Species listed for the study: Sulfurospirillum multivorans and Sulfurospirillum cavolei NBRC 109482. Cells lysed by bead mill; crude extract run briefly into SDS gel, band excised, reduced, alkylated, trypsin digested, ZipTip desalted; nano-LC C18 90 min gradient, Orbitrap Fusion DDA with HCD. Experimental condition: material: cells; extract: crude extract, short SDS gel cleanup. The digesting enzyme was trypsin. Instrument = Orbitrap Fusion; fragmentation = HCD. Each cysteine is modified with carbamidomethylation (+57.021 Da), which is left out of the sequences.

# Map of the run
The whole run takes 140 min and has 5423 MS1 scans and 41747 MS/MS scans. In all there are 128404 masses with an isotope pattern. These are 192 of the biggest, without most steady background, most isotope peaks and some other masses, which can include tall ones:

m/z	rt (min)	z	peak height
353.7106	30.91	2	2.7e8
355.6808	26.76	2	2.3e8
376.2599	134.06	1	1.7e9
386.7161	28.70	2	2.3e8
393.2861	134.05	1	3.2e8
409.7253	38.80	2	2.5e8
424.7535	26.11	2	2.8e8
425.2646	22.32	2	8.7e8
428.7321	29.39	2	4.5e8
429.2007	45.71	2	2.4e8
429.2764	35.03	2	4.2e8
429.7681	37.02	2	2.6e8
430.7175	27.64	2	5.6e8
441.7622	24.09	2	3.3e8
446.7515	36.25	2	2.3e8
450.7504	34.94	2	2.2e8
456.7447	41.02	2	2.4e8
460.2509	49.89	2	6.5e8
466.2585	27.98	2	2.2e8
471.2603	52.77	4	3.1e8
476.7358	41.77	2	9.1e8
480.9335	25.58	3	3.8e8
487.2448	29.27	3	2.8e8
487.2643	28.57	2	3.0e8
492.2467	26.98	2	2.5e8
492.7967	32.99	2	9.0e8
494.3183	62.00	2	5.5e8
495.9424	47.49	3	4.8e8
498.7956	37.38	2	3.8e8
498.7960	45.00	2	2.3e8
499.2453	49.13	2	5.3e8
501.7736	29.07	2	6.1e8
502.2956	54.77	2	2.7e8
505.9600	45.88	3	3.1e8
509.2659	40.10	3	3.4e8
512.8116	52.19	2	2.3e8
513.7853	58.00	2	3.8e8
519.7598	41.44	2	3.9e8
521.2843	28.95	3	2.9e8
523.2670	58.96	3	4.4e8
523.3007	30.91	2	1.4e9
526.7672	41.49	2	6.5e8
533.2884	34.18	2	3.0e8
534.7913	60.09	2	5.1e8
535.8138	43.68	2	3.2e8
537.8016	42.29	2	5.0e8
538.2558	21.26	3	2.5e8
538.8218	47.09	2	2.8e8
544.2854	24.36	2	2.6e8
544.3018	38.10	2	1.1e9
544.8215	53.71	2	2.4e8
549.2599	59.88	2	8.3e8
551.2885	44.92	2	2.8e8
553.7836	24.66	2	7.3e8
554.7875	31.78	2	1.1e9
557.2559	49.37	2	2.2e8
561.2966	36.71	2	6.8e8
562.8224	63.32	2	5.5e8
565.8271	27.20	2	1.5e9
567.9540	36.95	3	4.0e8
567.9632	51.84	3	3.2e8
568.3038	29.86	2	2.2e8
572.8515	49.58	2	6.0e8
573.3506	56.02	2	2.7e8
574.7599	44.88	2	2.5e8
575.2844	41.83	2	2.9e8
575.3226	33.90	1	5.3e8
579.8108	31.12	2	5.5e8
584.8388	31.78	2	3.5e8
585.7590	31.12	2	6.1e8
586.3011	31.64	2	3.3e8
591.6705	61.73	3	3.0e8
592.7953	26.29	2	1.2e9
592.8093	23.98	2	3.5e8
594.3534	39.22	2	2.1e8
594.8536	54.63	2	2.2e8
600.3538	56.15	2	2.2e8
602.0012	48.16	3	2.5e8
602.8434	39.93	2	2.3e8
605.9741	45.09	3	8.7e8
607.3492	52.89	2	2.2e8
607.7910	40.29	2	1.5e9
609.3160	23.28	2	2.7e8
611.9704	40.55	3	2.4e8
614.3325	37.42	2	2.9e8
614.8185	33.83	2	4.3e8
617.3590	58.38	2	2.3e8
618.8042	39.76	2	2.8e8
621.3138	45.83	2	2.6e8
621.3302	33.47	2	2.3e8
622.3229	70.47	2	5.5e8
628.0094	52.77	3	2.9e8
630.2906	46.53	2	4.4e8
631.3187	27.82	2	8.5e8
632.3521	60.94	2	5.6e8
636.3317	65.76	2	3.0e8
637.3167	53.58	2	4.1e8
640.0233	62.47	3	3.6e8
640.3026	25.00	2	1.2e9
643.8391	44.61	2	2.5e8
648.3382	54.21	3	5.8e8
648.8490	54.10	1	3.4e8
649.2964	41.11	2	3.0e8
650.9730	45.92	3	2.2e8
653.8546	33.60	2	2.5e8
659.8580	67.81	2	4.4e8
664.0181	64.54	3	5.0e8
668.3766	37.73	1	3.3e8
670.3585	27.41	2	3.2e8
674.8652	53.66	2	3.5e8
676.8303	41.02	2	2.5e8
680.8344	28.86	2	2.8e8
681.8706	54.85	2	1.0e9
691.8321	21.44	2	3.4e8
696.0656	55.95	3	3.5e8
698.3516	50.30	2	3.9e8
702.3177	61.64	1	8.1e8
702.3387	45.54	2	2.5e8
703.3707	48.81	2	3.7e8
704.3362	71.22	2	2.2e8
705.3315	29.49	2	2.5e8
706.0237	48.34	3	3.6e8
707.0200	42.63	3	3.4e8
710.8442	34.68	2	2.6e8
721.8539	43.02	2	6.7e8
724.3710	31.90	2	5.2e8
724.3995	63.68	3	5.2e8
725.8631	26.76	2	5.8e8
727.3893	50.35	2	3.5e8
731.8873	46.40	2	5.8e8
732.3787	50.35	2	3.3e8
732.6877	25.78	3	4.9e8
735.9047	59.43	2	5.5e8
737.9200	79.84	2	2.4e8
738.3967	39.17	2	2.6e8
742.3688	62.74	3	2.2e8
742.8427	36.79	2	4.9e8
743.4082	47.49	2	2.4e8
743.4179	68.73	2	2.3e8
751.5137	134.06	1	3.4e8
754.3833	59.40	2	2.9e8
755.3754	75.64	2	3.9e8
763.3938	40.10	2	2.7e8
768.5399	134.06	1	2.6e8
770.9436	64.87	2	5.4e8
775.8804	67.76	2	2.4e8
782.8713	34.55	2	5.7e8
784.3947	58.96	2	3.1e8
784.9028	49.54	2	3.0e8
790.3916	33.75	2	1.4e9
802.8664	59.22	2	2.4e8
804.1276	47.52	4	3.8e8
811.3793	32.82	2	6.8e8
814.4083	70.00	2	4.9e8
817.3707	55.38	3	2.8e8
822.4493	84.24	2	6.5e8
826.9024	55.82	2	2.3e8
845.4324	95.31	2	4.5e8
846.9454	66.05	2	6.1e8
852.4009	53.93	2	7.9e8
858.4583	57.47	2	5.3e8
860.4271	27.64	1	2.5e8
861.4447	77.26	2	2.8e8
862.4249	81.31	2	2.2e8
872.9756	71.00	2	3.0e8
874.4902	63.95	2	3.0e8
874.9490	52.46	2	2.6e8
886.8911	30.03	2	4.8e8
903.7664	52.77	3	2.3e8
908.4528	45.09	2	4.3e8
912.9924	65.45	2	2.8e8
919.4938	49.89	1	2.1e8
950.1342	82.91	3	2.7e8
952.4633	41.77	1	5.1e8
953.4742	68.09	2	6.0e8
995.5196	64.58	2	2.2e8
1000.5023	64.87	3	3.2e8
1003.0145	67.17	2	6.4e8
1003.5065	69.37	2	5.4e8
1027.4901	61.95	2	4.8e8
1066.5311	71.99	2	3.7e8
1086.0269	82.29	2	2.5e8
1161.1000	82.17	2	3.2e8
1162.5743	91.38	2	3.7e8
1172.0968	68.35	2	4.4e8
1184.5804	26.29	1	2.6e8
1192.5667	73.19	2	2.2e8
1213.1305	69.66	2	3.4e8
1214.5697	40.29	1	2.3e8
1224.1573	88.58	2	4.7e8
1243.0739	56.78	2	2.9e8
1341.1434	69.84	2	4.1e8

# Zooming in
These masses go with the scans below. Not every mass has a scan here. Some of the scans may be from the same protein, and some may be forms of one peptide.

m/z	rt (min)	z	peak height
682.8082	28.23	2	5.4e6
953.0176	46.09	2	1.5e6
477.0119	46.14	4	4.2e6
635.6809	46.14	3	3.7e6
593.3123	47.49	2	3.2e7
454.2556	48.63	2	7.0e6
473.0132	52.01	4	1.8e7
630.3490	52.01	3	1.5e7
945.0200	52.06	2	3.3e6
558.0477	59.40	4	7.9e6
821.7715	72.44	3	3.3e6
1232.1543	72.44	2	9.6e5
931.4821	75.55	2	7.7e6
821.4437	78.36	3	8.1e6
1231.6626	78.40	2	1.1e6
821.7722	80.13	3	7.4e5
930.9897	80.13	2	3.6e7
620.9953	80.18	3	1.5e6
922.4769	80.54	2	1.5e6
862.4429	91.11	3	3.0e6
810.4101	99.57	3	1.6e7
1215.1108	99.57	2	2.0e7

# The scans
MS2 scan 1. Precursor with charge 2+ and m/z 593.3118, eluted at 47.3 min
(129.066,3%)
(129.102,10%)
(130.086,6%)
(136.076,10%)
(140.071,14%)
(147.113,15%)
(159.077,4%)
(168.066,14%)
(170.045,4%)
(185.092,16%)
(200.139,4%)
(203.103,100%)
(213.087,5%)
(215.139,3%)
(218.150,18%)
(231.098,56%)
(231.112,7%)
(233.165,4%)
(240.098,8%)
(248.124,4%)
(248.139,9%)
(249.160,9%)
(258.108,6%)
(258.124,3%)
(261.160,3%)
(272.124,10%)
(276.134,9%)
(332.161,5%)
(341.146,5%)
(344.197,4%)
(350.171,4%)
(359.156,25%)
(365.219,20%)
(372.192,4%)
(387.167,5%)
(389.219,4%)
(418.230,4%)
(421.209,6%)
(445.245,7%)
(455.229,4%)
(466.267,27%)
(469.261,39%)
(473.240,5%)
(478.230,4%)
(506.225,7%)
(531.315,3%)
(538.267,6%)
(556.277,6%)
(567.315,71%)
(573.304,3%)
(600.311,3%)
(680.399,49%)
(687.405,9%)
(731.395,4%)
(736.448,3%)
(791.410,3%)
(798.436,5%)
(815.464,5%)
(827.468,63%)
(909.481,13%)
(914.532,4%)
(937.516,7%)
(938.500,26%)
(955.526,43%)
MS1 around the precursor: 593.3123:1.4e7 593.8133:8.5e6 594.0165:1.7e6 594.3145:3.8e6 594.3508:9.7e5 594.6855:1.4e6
Best candidate: TEQFITTFAK
Posterior probability: 0.99
From: P-type Zn(2+) transporter (SMUL_1016, A0AA86E1Y7)
Fragment matches: y1 = 147.113, y2 = 218.150, y3 = 365.219, y4 = 466.267, y5 = 567.315, y6 = 680.399, y7 = 827.468, y8 = 955.526, b2 = 231.098, b3 = 359.156, b4 = 506.225, y1-H2O = 129.102, y1-NH3 = 130.086, y2-H2O = 200.139, y8-H2O = 937.516, y8-NH3 = 938.500, y8-H2O^2 = 469.261, b2-H2O = 213.087, b3-H2O = 341.146, a2 = 203.103, a4 = 478.230, internal IT = 215.139, internal FI-CO = 233.165, internal EQ-H2O = 240.098, internal QF-CO = 248.139, internal EQ = 258.108, internal FI = 261.160, internal QF = 276.134, internal TTF-H2O = 332.161, internal TTF = 350.171, internal QFI = 389.219, internal TTFA = 421.209

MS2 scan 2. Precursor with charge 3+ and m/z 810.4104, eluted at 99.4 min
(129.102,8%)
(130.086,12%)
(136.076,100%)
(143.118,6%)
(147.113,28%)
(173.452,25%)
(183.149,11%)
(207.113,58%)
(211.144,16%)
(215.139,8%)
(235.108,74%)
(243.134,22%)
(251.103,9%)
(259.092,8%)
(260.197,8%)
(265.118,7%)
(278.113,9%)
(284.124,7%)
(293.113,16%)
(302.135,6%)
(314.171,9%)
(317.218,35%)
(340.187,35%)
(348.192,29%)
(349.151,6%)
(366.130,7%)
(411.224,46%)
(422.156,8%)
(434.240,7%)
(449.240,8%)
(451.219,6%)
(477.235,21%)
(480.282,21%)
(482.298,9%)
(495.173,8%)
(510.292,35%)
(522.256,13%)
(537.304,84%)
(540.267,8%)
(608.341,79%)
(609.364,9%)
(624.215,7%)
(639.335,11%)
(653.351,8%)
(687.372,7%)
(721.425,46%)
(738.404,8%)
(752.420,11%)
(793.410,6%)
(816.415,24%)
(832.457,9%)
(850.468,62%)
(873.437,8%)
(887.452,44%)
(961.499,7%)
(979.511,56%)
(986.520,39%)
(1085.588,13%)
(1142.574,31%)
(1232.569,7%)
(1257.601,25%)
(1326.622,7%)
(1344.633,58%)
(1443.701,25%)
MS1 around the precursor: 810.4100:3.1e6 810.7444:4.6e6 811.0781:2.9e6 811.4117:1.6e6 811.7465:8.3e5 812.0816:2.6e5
Best candidate: AYIEPLEAVVSDYEELAGYGIK
Posterior probability: 0.99
From: P-type Zn(2+) transporter (SMUL_1016, A0AA86E1Y7)
Fragment matches: y1 = 147.113, y2 = 260.197, y3 = 317.218, y4 = 480.282, y5 = 537.304, y6 = 608.341, y7 = 721.425, y8 = 850.468, y9 = 979.511, y10 = 1142.574, y11 = 1257.601, y12 = 1344.633, y13 = 1443.701, b2 = 235.108, b3 = 348.192, b4 = 477.235, b6 = 687.372, b7 = 816.415, b8 = 887.452, b9 = 986.520, b10 = 1085.588, y1-H2O = 129.102, y1-NH3 = 130.086, y8-H2O = 832.457, y9-H2O = 961.499, y12-H2O = 1326.622, a2 = 207.113, a4 = 449.240, internal PL-CO = 183.149, internal PL = 211.144, internal IE-CO = 215.139, internal IE = 243.134, internal EE = 259.092, internal YE-CO = 265.118, internal GYG = 278.113, internal VSD-H2O = 284.124, internal YE = 293.113, internal VSD = 302.135, internal LEA = 314.171, internal IEP = 340.187, internal AGYG = 349.151, internal SDY = 366.130, internal PLEA = 411.224, internal YEE = 422.156, internal SDYE = 495.173, internal PLEAV = 510.292, internal PLEAVV = 609.364, imm. Y = 136.076

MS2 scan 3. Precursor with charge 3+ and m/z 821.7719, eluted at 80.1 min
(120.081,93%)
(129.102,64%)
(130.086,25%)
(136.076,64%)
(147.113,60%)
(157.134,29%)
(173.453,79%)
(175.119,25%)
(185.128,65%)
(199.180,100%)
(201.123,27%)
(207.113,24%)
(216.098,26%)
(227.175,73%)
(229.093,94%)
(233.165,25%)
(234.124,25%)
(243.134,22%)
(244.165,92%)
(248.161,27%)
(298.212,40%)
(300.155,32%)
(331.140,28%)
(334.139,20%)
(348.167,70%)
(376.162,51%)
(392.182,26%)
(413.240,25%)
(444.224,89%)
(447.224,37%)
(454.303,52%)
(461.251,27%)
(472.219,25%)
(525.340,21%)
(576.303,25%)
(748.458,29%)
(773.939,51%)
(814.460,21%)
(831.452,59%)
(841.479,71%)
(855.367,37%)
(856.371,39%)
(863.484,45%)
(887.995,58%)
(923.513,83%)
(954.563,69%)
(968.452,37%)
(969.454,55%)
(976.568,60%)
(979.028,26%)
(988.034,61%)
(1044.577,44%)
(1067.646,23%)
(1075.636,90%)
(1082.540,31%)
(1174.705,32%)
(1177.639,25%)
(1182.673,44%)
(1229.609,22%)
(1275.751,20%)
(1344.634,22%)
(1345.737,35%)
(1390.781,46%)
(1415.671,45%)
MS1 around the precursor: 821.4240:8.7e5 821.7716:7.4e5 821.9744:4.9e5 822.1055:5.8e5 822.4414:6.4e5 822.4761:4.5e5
Best candidate: GGNFLEALN(deam)GVDTVVLDKTGTLTK
Posterior probability: 0.99
From: P-type Zn(2+) transporter (SMUL_1016, A0AA86E1Y7)
Fragment matches: y1 = 147.113, y2 = 248.161, y7 = 748.458, y8 = 863.484, y9 = 976.568, y10 = 1075.636, y11 = 1174.705, y12 = 1275.751, y13 = 1390.781, y15^2 = 773.939, y16^2 = 831.452, y17^2 = 887.995, y18^2 = 923.513, y19^2 = 988.034, y20^2 = 1044.577, b3 = 229.093, b4 = 376.162, y1-H2O = 129.102, y1-NH3 = 130.086, y19-H2O^2 = 979.028, b5-NH3 = 472.219, a4 = 348.167, internal ALN(deam) = 300.155, imm. F = 120.081

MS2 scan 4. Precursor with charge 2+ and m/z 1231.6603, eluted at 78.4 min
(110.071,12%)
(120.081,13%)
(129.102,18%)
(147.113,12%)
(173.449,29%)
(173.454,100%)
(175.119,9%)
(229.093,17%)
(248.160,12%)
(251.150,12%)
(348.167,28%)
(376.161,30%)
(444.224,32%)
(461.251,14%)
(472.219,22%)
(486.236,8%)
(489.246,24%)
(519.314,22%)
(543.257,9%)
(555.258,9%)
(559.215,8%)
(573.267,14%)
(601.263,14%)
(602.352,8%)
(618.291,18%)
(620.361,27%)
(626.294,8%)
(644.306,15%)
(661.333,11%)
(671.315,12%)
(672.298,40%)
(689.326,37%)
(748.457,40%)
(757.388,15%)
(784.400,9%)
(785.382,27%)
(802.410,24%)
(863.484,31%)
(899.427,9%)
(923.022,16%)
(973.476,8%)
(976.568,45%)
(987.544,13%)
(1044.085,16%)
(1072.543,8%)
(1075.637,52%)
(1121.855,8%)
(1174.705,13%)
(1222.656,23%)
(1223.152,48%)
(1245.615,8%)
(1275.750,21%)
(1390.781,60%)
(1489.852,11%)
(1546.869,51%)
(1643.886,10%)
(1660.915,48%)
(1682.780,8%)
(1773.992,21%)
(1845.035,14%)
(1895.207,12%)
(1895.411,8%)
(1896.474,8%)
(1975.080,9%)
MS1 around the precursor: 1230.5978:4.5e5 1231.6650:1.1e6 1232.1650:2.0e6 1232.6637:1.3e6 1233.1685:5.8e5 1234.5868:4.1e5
Relative to scan 3, this peptide measures about 0.99 Da lighter. Recurring here: scan 3's y2, y7, y8, y9, y10, y11, y12 and y13. Moved by the same mass, divided by the ion's charge: that scan's y18^2 to 923.022, y19^2 to 987.544, y20^2 to 1044.085.
Best candidate: GGNFLEALNGVDTVVLDKTGTLTK
Posterior probability: 0.99
From: P-type Zn(2+) transporter (SMUL_1016, A0AA86E1Y7)
Fragment matches: y1 = 147.113, y2 = 248.160, y5 = 519.314, y6 = 620.361, y7 = 748.457, y8 = 863.484, y9 = 976.568, y10 = 1075.637, y11 = 1174.705, y12 = 1275.750, y13 = 1390.781, y14 = 1489.852, y15 = 1546.869, y16 = 1660.915, y17 = 1773.992, y18 = 1845.035, y18^2 = 923.022, y19^2 = 987.544, y20^2 = 1044.085, b3 = 229.093, b4 = 376.161, b5 = 489.246, b6 = 618.291, b7 = 689.326, b8 = 802.410, b10 = 973.476, b11 = 1072.543, y1-H2O = 129.102, y6-H2O = 602.352, y16-NH3 = 1643.886, b5-NH3 = 472.219, b6-NH3 = 601.263, b7-H2O = 671.315, b7-NH3 = 672.298, b8-H2O = 784.400, b8-NH3 = 785.382, b9-NH3 = 899.427, a4 = 348.167, a5 = 461.251, a7 = 661.333, precursor-H2O^2 = 1222.656, precursor-NH3^2 = 1223.152, imm. F = 120.081

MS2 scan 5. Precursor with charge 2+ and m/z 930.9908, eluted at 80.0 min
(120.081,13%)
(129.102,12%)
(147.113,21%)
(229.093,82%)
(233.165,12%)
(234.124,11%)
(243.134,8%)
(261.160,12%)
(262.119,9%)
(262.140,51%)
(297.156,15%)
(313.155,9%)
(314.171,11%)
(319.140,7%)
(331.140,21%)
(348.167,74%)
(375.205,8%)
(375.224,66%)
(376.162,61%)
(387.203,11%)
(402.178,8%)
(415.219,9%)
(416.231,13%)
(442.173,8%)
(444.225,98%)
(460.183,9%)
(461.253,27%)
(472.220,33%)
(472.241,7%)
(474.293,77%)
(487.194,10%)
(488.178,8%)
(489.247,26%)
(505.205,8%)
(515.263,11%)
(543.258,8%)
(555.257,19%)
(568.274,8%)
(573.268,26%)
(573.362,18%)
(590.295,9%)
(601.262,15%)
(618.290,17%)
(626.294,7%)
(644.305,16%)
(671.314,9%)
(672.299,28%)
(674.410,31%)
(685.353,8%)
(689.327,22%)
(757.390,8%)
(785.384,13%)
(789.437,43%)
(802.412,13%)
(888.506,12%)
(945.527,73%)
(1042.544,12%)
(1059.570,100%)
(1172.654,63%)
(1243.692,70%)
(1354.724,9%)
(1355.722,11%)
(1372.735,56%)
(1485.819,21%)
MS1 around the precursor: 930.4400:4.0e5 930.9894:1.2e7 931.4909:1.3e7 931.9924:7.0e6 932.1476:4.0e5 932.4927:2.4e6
Relative to scan 4, this peptide measures about 601.34 Da lighter. Recurring here: that scan's b3, b4, b5, b6, b7, b8 and y1. Shifted by that mass: that scan's y8 to 262.140 (y2 here), y9 to 375.224 (y3 here), y10 to 474.293 (y4 here), y11 to 573.362 (y5 here), y12 to 674.410 (y6 here).
Best candidate: GGNFLEALNGVDTVVLDK
Posterior probability: 0.99
From: P-type Zn(2+) transporter (SMUL_1016, A0AA86E1Y7)
Fragment matches: y1 = 147.113, y2 = 262.140, y3 = 375.224, y4 = 474.293, y5 = 573.362, y6 = 674.410, y7 = 789.437, y8 = 888.506, y9 = 945.527, y10 = 1059.570, y11 = 1172.654, y12 = 1243.692, y13 = 1372.735, y14 = 1485.819, b3 = 229.093, b4 = 376.162, b5 = 489.247, b6 = 618.290, b7 = 689.327, b8 = 802.412, y1-H2O = 129.102, y10-NH3 = 1042.544, y13-H2O = 1354.724, b5-NH3 = 472.220, b6-NH3 = 601.262, b7-H2O = 671.314, b7-NH3 = 672.299, b8-NH3 = 785.384, a4 = 348.167, a5 = 461.253, a6 = 590.295, internal FL-CO = 233.165, internal NF-CO = 234.124, internal LE = 243.134, internal FL = 261.160, internal NF = 262.119, internal LEA = 314.171, internal GNF = 319.140, internal NFL = 375.205, internal VDTV = 415.219, imm. F = 120.081, y13-H2O+i = 1355.722

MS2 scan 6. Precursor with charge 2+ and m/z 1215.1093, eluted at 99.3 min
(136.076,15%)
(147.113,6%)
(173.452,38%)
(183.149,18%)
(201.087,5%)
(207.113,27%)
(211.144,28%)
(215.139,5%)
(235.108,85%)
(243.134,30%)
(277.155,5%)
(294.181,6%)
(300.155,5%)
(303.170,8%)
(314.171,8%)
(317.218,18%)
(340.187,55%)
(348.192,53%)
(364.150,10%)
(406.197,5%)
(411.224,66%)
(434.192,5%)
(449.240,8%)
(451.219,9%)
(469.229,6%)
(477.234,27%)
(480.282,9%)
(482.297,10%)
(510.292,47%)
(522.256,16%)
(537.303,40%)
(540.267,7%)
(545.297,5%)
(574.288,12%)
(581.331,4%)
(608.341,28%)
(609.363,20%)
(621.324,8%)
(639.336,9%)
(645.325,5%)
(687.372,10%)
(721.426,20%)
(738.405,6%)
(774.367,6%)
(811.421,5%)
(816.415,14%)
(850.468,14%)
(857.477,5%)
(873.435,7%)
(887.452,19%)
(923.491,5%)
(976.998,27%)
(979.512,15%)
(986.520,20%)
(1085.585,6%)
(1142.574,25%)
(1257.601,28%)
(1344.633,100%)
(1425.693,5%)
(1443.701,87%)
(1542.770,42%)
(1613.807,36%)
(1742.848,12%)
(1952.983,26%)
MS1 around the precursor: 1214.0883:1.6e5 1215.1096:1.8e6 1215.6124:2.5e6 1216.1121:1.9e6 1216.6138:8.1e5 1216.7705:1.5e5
Same neutral mass as scan 2, in a different charge state and at about the same time. Shared peaks include that scan's y6, y7, y8, y9, y10, y11, y12 and y13.
Best candidate: AYIEPLEAVVSDYEELAGYGIK
Posterior probability: 0.99
From: P-type Zn(2+) transporter (SMUL_1016, A0AA86E1Y7)
Fragment matches: y1 = 147.113, y3 = 317.218, y4 = 480.282, y5 = 537.303, y6 = 608.341, y7 = 721.426, y8 = 850.468, y9 = 979.512, y10 = 1142.574, y11 = 1257.601, y12 = 1344.633, y13 = 1443.701, y14 = 1542.770, y15 = 1613.807, y16 = 1742.848, y18 = 1952.983, y18^2 = 976.998, b2 = 235.108, b3 = 348.192, b4 = 477.234, b5 = 574.288, b6 = 687.372, b7 = 816.415, b8 = 887.452, b9 = 986.520, b10 = 1085.585, y13-H2O = 1425.693, a2 = 207.113, a4 = 449.240, internal PL-CO = 183.149, internal EA = 201.087, internal PL = 211.144, internal IE-CO = 215.139, internal IE = 243.134, internal YI = 277.155, internal EAV = 300.155, internal LEA = 314.171, internal IEP = 340.187, internal YIE = 406.197, internal PLEA = 411.224, internal EPLE = 469.229, internal PLEAV = 510.292, internal PLEAVV = 609.363, imm. Y = 136.076

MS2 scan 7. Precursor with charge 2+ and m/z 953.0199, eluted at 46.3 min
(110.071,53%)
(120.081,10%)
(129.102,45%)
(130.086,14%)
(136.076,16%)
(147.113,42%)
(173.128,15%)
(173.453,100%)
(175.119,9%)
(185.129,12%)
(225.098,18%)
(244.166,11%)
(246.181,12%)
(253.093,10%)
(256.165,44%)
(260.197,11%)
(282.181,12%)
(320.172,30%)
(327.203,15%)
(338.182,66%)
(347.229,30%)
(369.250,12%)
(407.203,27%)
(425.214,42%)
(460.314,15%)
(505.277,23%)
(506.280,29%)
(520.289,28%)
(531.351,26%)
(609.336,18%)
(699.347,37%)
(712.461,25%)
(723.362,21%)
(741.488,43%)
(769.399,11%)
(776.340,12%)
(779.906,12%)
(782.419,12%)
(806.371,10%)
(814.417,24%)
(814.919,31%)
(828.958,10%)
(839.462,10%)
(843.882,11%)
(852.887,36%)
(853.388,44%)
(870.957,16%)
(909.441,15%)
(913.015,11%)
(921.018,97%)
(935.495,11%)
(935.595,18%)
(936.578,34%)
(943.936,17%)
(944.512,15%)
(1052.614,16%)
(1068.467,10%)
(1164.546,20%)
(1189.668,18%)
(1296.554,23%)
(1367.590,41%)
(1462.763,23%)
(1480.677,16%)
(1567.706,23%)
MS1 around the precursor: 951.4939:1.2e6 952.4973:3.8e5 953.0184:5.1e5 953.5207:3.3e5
Best candidate: LAALAEM(ox)HSSHPIALSIK
Posterior probability: 0.99
From: P-type Zn(2+) transporter (SMUL_1016, A0AA86E1Y7)
Fragment matches: y1 = 147.113, y2 = 260.197, y3 = 347.229, y4 = 460.314, y5 = 531.351, y7 = 741.488, y10 = 1052.614, y11 = 1189.668, b2 = 185.129, b3 = 256.165, b4 = 369.250, b11 = 1164.546, b14^2 = 723.362, b15^2 = 779.906, y1-H2O = 129.102, y1-NH3 = 130.086, b16-H2O^2 = 814.417, b17-H2O^2 = 870.957, precursor-CH4SO^2 = 921.018, precursor-NH3^2 = 944.512, internal PIA = 282.181, internal AALA = 327.203, imm. H = 110.071, b16-H2O^2+i = 814.919

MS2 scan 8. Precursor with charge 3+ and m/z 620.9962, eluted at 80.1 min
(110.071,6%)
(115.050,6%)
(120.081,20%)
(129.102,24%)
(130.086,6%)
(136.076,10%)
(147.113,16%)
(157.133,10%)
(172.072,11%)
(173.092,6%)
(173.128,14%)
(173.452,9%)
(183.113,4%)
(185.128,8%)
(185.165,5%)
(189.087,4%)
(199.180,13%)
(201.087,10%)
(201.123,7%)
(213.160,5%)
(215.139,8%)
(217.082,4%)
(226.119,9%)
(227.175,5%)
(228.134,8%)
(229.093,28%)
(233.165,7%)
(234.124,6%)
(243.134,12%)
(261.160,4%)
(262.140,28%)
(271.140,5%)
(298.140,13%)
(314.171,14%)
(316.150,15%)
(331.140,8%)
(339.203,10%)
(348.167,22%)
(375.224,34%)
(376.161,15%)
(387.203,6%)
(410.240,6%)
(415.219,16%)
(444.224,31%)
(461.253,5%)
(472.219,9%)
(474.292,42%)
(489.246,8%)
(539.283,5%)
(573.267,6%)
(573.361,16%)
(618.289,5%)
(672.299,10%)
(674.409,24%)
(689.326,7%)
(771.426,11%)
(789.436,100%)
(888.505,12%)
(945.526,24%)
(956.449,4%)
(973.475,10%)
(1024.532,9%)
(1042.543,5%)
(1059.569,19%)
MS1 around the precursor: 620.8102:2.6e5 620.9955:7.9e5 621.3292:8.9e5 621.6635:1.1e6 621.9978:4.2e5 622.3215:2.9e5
The same neutral mass as scan 5, in a different charge state and at about the same time. The peaks in common include that scan's y3, y4, y5, y6, y7, y8, y9 and y10.
Best candidate: GGNFLEALNGVDTVVLDK
Posterior probability: 0.99
From: P-type Zn(2+) transporter (SMUL_1016, A0AA86E1Y7)
Fragment matches: y1 = 147.113, y2 = 262.140, y3 = 375.224, y4 = 474.292, y5 = 573.361, y6 = 674.409, y7 = 789.436, y8 = 888.505, y9 = 945.526, y10 = 1059.569, b2 = 115.050, b3 = 229.093, b4 = 376.161, b5 = 489.246, b6 = 618.289, b7 = 689.326, b10 = 973.475, y1-H2O = 129.102, y1-NH3 = 130.086, y7-H2O = 771.426, y10-NH3 = 1042.543, b5-NH3 = 472.219, b7-NH3 = 672.299, b10-NH3 = 956.449, a4 = 348.167, a5 = 461.253, internal AL-CO = 157.133, internal GN = 172.072, internal EA-CO = 173.092, internal TV-CO = 173.128, internal TV-H2O = 183.113, internal AL = 185.128, internal VL-CO = 185.165, internal DT-CO = 189.087, internal EA = 201.087, internal TV = 201.123, internal VL = 213.160, internal LE-CO = 215.139, internal DT = 217.082, internal LN = 228.134, internal FL-CO = 233.165, internal LE = 243.134, internal FL = 261.160, internal NGV = 271.140, internal VDT-H2O = 298.140, internal LEA = 314.171, internal VDT = 316.150, internal VDTV = 415.219, imm. F = 120.081

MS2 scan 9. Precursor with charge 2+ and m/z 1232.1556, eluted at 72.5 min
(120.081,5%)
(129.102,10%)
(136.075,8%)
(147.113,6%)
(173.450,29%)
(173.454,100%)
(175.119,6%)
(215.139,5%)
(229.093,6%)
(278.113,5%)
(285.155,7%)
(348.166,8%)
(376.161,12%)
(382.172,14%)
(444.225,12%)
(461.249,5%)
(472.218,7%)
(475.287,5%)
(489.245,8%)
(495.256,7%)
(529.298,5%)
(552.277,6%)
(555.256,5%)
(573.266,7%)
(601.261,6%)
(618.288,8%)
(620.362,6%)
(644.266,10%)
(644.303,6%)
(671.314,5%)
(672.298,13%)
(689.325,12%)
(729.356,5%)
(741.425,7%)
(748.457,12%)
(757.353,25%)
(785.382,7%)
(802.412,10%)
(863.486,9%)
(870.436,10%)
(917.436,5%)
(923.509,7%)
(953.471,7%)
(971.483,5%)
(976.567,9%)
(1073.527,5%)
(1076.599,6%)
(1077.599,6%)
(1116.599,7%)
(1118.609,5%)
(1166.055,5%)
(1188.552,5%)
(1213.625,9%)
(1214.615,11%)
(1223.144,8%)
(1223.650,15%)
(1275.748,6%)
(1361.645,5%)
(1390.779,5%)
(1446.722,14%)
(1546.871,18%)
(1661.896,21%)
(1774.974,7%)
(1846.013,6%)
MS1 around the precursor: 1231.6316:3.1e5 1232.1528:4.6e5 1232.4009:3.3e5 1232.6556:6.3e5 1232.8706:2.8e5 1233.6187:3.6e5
Same neutral mass as scan 3, in a different charge state, but 8 min earlier. The peaks in common include that scan's b4, y1, y7, y8, y9, y12, y13 and y18^2.
Best candidate: GGNFLEALN(deam)GVDTVVLDKTGTLTK
Posterior probability: 0.99
From: P-type Zn(2+) transporter (SMUL_1016, A0AA86E1Y7)
Fragment matches: y1 = 147.113, y6 = 620.362, y7 = 748.457, y8 = 863.486, y9 = 976.567, y12 = 1275.748, y13 = 1390.779, y15 = 1546.871, y16 = 1661.896, y17 = 1774.974, y18 = 1846.013, y18^2 = 923.509, b3 = 229.093, b4 = 376.161, b5 = 489.245, b6 = 618.288, b7 = 689.325, b8 = 802.412, b9 = 917.436, b11 = 1073.527, b12 = 1188.552, y1-H2O = 129.102, b5-NH3 = 472.218, b6-NH3 = 601.261, b7-H2O = 671.314, b7-NH3 = 672.298, b8-NH3 = 785.382, a4 = 348.166, a5 = 461.249, precursor-H2O^2 = 1223.144, imm. F = 120.081, precursor-H2O^2+i = 1223.650

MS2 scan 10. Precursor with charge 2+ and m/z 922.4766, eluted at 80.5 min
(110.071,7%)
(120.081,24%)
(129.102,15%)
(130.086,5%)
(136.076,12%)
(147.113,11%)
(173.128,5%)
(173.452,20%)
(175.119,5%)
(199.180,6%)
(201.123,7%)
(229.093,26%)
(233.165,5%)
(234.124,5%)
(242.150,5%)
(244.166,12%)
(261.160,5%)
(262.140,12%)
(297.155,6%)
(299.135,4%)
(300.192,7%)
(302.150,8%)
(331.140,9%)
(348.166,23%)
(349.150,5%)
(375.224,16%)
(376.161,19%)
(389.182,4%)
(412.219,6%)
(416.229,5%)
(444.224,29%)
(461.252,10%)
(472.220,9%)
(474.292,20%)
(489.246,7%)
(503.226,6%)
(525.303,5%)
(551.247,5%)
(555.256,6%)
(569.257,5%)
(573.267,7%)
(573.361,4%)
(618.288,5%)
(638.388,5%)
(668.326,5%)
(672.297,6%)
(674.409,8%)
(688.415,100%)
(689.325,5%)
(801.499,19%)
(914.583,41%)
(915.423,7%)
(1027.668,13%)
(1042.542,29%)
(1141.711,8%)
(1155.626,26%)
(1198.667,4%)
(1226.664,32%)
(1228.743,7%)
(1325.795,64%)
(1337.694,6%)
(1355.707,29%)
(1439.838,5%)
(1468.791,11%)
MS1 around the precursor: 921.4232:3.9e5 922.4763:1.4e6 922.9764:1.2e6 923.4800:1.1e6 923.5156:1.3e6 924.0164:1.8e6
Against scan 8, the neutral mass is about 17.03 Da lighter. Shared peaks include that scan's b6, b7, y1, y2, y3, y4, y5 and y6. Moved by the same mass: that scan's y10 to 1042.542.
Best candidate: GGNFLEALN(-nh3)GVDTVVLDK
Posterior probability: 0.70
From: P-type Zn(2+) transporter (SMUL_1016, A0AA86E1Y7), if the peptide is right
Fragment matches: y1 = 147.113, y2 = 262.140, y3 = 375.224, y4 = 474.292, y5 = 573.361, y6 = 674.409, y10 = 1042.542, y11 = 1155.626, y12 = 1226.664, y13 = 1355.707, y14 = 1468.791, b3 = 229.093, b4 = 376.161, b5 = 489.246, b6 = 618.288, b7 = 689.325, y1-H2O = 129.102, y1-NH3 = 130.086, y13-H2O = 1337.694, b5-NH3 = 472.220, b7-NH3 = 672.297, a4 = 348.166, a5 = 461.252, internal TVV = 300.192, imm. F = 120.081

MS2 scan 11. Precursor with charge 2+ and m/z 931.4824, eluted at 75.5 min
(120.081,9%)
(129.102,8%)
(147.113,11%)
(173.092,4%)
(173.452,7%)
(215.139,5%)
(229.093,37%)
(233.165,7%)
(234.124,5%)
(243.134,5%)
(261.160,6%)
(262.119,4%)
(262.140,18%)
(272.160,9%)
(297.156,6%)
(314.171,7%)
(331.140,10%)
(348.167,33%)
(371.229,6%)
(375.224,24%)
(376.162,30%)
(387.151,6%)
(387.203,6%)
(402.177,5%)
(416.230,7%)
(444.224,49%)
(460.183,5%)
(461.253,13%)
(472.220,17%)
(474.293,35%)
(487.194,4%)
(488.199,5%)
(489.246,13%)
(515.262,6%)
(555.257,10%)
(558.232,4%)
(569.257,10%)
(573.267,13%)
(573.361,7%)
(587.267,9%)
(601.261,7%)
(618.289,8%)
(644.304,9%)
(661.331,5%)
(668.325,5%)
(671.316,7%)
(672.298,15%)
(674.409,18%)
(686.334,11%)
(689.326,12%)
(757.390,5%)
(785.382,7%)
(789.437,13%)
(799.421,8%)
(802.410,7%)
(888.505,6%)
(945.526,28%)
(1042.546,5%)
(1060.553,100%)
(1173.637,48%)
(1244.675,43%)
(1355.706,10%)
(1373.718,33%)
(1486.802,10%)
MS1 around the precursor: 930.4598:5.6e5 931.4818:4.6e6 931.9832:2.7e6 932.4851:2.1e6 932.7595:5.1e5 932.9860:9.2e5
Compared with scan 5, this peptide measures about 0.98 Da heavier. Recurring here: scan 5's y2, y3, y4, y5, y6, y7, y8 and y9. Shifted by that mass: that scan's y10 to 1060.553, y11 to 1173.637, y12 to 1244.675, y13 to 1373.718, y14 to 1486.802.
Best candidate: GGNFLEALN(deam)GVDTVVLDK
Posterior probability: 0.99
From: P-type Zn(2+) transporter (SMUL_1016, A0AA86E1Y7)
Fragment matches: y1 = 147.113, y2 = 262.140, y3 = 375.224, y4 = 474.293, y5 = 573.361, y6 = 674.409, y7 = 789.437, y8 = 888.505, y9 = 945.526, y10 = 1060.553, y11 = 1173.637, y12 = 1244.675, y13 = 1373.718, y14 = 1486.802, b3 = 229.093, b4 = 376.162, b5 = 489.246, b6 = 618.289, b7 = 689.326, b8 = 802.410, y1-H2O = 129.102, y10-H2O = 1042.546, y13-H2O = 1355.706, b5-NH3 = 472.220, b6-NH3 = 601.261, b7-H2O = 671.316, b7-NH3 = 672.298, b8-NH3 = 785.382, a4 = 348.167, a5 = 461.253, a7 = 661.331, internal LE-CO = 215.139, internal FL-CO = 233.165, internal NF-CO = 234.124, internal LE = 243.134, internal FL = 261.160, internal NF = 262.119, internal LEA = 314.171, internal N(deam)GVD = 387.151, imm. F = 120.081

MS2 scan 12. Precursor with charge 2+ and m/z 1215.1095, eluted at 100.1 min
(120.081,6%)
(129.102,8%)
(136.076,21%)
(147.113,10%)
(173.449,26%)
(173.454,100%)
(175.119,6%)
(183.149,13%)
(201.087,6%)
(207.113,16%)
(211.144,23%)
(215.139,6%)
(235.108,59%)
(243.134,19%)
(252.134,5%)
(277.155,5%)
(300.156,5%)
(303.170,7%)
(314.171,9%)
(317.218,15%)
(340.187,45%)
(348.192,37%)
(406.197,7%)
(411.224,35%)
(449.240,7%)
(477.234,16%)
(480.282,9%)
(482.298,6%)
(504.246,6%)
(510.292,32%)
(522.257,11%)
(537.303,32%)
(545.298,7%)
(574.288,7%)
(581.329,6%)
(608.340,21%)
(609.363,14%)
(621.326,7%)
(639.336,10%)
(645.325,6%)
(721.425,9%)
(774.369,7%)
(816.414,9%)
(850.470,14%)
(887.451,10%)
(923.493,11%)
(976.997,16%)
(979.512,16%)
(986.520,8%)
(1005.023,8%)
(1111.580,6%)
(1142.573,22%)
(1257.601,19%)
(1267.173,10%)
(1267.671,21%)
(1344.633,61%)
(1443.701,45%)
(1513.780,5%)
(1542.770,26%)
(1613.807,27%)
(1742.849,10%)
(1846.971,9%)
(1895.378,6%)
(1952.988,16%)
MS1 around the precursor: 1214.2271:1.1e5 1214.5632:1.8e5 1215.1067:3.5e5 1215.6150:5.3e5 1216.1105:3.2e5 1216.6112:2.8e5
Same precursor as scan 6. The peaks in common include scan 6's y11, y12, y13, y14, y15, y16, y18 and y18^2.
Best candidate: AYIEPLEAVVSDYEELAGYGIK
Posterior probability: 0.99
From: P-type Zn(2+) transporter (SMUL_1016, A0AA86E1Y7)
Fragment matches: y1 = 147.113, y3 = 317.218, y4 = 480.282, y5 = 537.303, y6 = 608.340, y7 = 721.425, y8 = 850.470, y9 = 979.512, y10 = 1142.573, y11 = 1257.601, y12 = 1344.633, y13 = 1443.701, y14 = 1542.770, y15 = 1613.807, y16 = 1742.849, y18 = 1952.988, y18^2 = 976.997, b2 = 235.108, b3 = 348.192, b4 = 477.234, b5 = 574.288, b7 = 816.414, b8 = 887.451, b9 = 986.520, y1-H2O = 129.102, a2 = 207.113, a4 = 449.240, internal PL-CO = 183.149, internal EA = 201.087, internal PL = 211.144, internal IE-CO = 215.139, internal IE = 243.134, internal YI = 277.155, internal EAV = 300.156, internal LEA = 314.171, internal IEP = 340.187, internal YIE = 406.197, internal PLEA = 411.224, internal PLEAV = 510.292, internal PLEAVV = 609.363, imm. Y = 136.076

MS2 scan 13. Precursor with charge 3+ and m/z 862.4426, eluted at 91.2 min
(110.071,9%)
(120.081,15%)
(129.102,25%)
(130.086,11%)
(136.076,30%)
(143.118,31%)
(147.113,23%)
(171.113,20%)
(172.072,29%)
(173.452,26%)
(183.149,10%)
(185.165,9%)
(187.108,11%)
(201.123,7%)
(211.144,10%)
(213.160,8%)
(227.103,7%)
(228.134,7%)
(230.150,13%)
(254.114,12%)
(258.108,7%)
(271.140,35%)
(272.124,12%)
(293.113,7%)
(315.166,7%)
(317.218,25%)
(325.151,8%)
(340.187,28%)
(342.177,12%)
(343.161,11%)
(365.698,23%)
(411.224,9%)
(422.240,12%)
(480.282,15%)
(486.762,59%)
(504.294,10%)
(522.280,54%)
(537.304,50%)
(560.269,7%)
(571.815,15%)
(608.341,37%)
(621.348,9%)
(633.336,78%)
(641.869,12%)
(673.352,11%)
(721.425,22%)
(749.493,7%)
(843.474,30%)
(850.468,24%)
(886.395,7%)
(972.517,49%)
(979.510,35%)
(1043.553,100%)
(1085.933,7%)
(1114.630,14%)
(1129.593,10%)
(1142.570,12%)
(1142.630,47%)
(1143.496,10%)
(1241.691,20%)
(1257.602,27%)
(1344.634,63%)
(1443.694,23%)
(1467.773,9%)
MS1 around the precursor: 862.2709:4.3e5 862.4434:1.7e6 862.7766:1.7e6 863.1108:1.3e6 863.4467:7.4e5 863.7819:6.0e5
Against scan 2, this peptide measures about 156.10 Da heavier. The peaks in common include that scan's y6, y7, y8, y9, y10, y11, y12 and y13. Shifted by that mass: that scan's b3 to 504.294 (b4 here), b4 to 633.336 (b5 here), b6 to 843.474 (b7 here), b7 to 972.517 (b8 here), b8 to 1043.553 (b9 here).
Best candidate: RAYIEPLEAVVSDYEELAGYGIK
Posterior probability: 0.99
From: P-type Zn(2+) transporter (SMUL_1016, A0AA86E1Y7)
Fragment matches: y1 = 147.113, y3 = 317.218, y4 = 480.282, y5 = 537.304, y6 = 608.341, y7 = 721.425, y8 = 850.468, y9 = 979.510, y10 = 1142.570, y11 = 1257.602, y12 = 1344.634, y13 = 1443.694, b4 = 504.294, b5 = 633.336, b6^2 = 365.698, b7 = 843.474, b7^2 = 422.240, b8 = 972.517, b8^2 = 486.762, b9 = 1043.553, b9^2 = 522.280, b10 = 1142.630, b10^2 = 571.815, b11 = 1241.691, b11^2 = 621.348, y1-H2O = 129.102, y1-NH3 = 130.086, a10 = 1114.630, internal AV-CO = 143.118, internal AV = 171.113, internal PL-CO = 183.149, internal VS = 187.108, internal PL = 211.144, internal EP = 227.103, internal YE = 293.113, internal IEP = 340.187, internal PLEA = 411.224, imm. Y = 136.076

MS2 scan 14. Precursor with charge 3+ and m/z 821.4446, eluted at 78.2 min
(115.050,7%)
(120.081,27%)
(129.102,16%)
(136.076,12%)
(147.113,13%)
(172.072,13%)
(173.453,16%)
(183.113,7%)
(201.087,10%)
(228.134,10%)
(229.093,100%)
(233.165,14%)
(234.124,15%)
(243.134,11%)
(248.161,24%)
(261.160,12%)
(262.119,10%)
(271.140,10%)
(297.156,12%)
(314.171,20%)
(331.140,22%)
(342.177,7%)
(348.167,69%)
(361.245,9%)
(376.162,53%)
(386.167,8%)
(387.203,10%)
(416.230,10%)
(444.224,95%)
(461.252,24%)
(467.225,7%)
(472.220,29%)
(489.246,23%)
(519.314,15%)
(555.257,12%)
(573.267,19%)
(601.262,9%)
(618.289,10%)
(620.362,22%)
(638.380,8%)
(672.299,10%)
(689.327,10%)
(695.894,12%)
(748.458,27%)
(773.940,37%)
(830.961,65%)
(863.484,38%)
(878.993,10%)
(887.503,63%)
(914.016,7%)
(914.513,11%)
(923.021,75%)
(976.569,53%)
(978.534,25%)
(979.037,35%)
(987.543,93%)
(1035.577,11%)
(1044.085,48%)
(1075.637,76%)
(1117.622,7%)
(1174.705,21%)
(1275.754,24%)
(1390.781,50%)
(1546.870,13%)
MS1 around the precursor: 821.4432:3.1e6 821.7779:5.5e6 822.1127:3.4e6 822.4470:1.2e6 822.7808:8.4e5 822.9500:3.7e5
The same neutral mass as scan 4, in a different charge state and at about the same time. Shared peaks include scan 4's y10, y11, y12, y13, y15, y18^2, y19^2 and y20^2.
Best candidate: GGNFLEALNGVDTVVLDKTGTLTK
Posterior probability: 0.99
From: P-type Zn(2+) transporter (SMUL_1016, A0AA86E1Y7)
Fragment matches: y1 = 147.113, y2 = 248.161, y3 = 361.245, y5 = 519.314, y6 = 620.362, y7 = 748.458, y8 = 863.484, y9 = 976.569, y10 = 1075.637, y11 = 1174.705, y12 = 1275.754, y12^2 = 638.380, y13 = 1390.781, y13^2 = 695.894, y15 = 1546.870, y15^2 = 773.940, y16^2 = 830.961, y17^2 = 887.503, y18^2 = 923.021, y19^2 = 987.543, y20^2 = 1044.085, y21^2 = 1117.622, b2 = 115.050, b3 = 229.093, b4 = 376.162, b5 = 489.246, b6 = 618.289, b7 = 689.327, y1-H2O = 129.102, y17-NH3^2 = 878.993, y18-H2O^2 = 914.016, y18-NH3^2 = 914.513, y19-H2O^2 = 978.534, y19-NH3^2 = 979.037, y20-NH3^2 = 1035.577, b5-NH3 = 472.220, b6-NH3 = 601.262, b7-NH3 = 672.299, a4 = 348.167, a5 = 461.252, internal GN = 172.072, internal EA = 201.087, internal LN = 228.134, internal FL-CO = 233.165, internal NF-CO = 234.124, internal LE = 243.134, internal FL = 261.160, internal NF = 262.119, internal NGV = 271.140, internal LEA = 314.171, internal NGVD = 386.167, imm. F = 120.081

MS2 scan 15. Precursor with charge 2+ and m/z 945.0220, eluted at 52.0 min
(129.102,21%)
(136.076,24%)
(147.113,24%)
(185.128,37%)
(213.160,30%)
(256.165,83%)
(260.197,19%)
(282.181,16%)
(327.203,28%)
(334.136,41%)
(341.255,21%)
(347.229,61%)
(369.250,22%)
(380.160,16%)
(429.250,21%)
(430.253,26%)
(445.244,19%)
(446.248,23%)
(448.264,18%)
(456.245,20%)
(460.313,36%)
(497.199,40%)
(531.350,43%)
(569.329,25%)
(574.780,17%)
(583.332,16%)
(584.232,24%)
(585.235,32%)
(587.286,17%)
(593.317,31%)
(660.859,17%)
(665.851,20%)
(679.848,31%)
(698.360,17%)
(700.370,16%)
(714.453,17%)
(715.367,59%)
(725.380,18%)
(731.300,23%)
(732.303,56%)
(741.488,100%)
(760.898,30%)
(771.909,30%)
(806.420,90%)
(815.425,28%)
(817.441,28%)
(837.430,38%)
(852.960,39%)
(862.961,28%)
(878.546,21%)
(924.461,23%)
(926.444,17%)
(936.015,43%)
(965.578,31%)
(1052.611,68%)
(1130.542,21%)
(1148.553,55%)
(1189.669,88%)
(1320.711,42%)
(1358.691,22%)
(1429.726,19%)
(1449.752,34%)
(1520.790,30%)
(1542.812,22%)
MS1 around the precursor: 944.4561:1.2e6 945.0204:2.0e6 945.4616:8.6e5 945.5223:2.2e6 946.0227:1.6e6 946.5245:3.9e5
Against scan 7, the neutral mass is about 16.00 Da lighter. Recurring here: that scan's y1, y2, y3, y4, y5, y7, y10 and y11. Shifted by that mass, divided by the ion's charge: that scan's b11 to 1148.553, b14^2 to 715.367, b15^2 to 771.909.
Best candidate: LAALAEMHSSHPIALSIK
Posterior probability: 0.99
From: P-type Zn(2+) transporter (SMUL_1016, A0AA86E1Y7)
Fragment matches: y1 = 147.113, y2 = 260.197, y3 = 347.229, y4 = 460.313, y5 = 531.350, y7 = 741.488, y8 = 878.546, y9 = 965.578, y10 = 1052.611, y11 = 1189.669, y12 = 1320.711, y12^2 = 660.859, y13 = 1449.752, y13^2 = 725.380, y14 = 1520.790, y14^2 = 760.898, y15^2 = 817.441, y16^2 = 852.960, b2 = 185.128, b3 = 256.165, b4 = 369.250, b6 = 569.329, b7 = 700.370, b8 = 837.430, b9 = 924.461, b11 = 1148.553, b11^2 = 574.780, b13 = 1358.691, b13^2 = 679.848, b14 = 1429.726, b14^2 = 715.367, b15 = 1542.812, b15^2 = 771.909, b16^2 = 815.425, y1-H2O = 129.102, b11-H2O = 1130.542, b16-H2O^2 = 806.420, b17-H2O^2 = 862.961, a4 = 341.255, precursor-H2O^2 = 936.015, internal PIA = 282.181, internal AALA = 327.203

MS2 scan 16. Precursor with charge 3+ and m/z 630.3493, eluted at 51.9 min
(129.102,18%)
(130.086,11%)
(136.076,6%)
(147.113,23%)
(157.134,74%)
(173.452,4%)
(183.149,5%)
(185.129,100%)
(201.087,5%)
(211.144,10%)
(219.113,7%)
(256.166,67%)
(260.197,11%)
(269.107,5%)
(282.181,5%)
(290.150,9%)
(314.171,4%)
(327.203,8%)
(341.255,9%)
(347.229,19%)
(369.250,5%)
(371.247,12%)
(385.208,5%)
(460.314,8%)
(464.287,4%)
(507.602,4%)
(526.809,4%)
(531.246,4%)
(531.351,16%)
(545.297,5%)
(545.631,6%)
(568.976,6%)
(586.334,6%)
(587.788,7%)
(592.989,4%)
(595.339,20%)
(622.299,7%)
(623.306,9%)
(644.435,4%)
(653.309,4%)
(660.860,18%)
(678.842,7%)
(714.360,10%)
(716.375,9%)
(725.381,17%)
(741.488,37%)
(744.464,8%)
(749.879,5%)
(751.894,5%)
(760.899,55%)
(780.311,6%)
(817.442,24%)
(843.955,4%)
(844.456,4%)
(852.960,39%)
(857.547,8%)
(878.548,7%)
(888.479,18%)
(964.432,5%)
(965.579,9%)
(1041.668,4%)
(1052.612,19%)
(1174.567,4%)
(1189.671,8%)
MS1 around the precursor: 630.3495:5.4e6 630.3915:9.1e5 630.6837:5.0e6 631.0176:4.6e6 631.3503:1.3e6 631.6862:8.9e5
The same neutral mass as scan 15, at another charge and at about the same time. The peaks in common include scan 15's y9, y10, y11, y12^2, y13^2, y14^2, y15^2 and y16^2.
Best candidate: LAALAEMHSSHPIALSIK
Posterior probability: 0.99
From: P-type Zn(2+) transporter (SMUL_1016, A0AA86E1Y7)
Fragment matches: y1 = 147.113, y2 = 260.197, y3 = 347.229, y4 = 460.314, y5 = 531.351, y6 = 644.435, y7 = 741.488, y7^2 = 371.247, y8 = 878.548, y9 = 965.579, y10 = 1052.612, y10^2 = 526.809, y11 = 1189.671, y11^2 = 595.339, y12^2 = 660.860, y13^2 = 725.381, y14^2 = 760.899, y15^2 = 817.442, y15^3 = 545.297, y16^2 = 852.960, y16^3 = 568.976, y17^2 = 888.479, b2 = 185.129, b3 = 256.166, b4 = 369.250, b12^2 = 623.306, y1-H2O = 129.102, y1-NH3 = 130.086, y11-H2O^2 = 586.334, y13-H2O^2 = 716.375, y14-H2O^2 = 751.894, y16-H2O^2 = 843.955, a2 = 157.134, a4 = 341.255, internal PI-CO = 183.149, internal AE = 201.087, internal PI = 211.144, internal MH = 269.107, internal PIA = 282.181, internal LAE = 314.171, internal AALA = 327.203, internal ALAE = 385.208, y15^3+i = 545.631, y16-H2O^2+i = 844.456
Probable co-eluting peptide: FAALLVEGALKK (2+), giving b2 = 219.113, b3 = 290.150, y7 = 744.464, y8 = 857.547, y10 = 1041.668

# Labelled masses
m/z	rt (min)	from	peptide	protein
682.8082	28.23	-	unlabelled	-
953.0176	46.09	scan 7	LAALAEM(ox)HSSHPIALSIK	P-type Zn(2+) transporter (A0AA86E1Y7)
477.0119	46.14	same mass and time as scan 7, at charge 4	LAALAEM(ox)HSSHPIALSIK	P-type Zn(2+) transporter (A0AA86E1Y7)
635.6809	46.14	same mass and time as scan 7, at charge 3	LAALAEM(ox)HSSHPIALSIK	P-type Zn(2+) transporter (A0AA86E1Y7)
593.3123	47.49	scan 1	TEQFITTFAK	P-type Zn(2+) transporter (A0AA86E1Y7)
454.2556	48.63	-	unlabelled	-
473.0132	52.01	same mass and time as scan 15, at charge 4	LAALAEMHSSHPIALSIK	P-type Zn(2+) transporter (A0AA86E1Y7)
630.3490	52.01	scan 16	LAALAEMHSSHPIALSIK	P-type Zn(2+) transporter (A0AA86E1Y7)
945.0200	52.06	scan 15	LAALAEMHSSHPIALSIK	P-type Zn(2+) transporter (A0AA86E1Y7)
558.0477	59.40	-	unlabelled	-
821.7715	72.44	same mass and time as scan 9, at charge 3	GGNFLEALN(deam)GVDTVVLDKTGTLTK	P-type Zn(2+) transporter (A0AA86E1Y7)
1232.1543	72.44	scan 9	GGNFLEALN(deam)GVDTVVLDKTGTLTK	P-type Zn(2+) transporter (A0AA86E1Y7)
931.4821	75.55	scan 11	GGNFLEALN(deam)GVDTVVLDK	P-type Zn(2+) transporter (A0AA86E1Y7)
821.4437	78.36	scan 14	GGNFLEALNGVDTVVLDKTGTLTK	P-type Zn(2+) transporter (A0AA86E1Y7)
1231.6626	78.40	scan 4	GGNFLEALNGVDTVVLDKTGTLTK	P-type Zn(2+) transporter (A0AA86E1Y7)
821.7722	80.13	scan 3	GGNFLEALN(deam)GVDTVVLDKTGTLTK	P-type Zn(2+) transporter (A0AA86E1Y7)
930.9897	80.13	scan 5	GGNFLEALNGVDTVVLDK	P-type Zn(2+) transporter (A0AA86E1Y7)
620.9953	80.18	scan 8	GGNFLEALNGVDTVVLDK	P-type Zn(2+) transporter (A0AA86E1Y7)
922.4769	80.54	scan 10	GGNFLEALN(-nh3)GVDTVVLDK (uncertain)	P-type Zn(2+) transporter (A0AA86E1Y7), if the peptide is right
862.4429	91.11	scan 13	RAYIEPLEAVVSDYEELAGYGIK	P-type Zn(2+) transporter (A0AA86E1Y7)
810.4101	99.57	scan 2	AYIEPLEAVVSDYEELAGYGIK	P-type Zn(2+) transporter (A0AA86E1Y7)
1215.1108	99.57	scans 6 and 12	AYIEPLEAVVSDYEELAGYGIK	P-type Zn(2+) transporter (A0AA86E1Y7)

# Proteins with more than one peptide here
- Scans 1, 2, 3, 4, 5, 6, 7, 8, 9, 11, 12, 13, 14, 15 and 16: 6 peptides of P-type Zn(2+) transporter (SMUL_1016, A0AA86E1Y7). These scans cover residues 271-280, 349-372 and 394-434 of its 663 residues. Scan 10 may belong here too.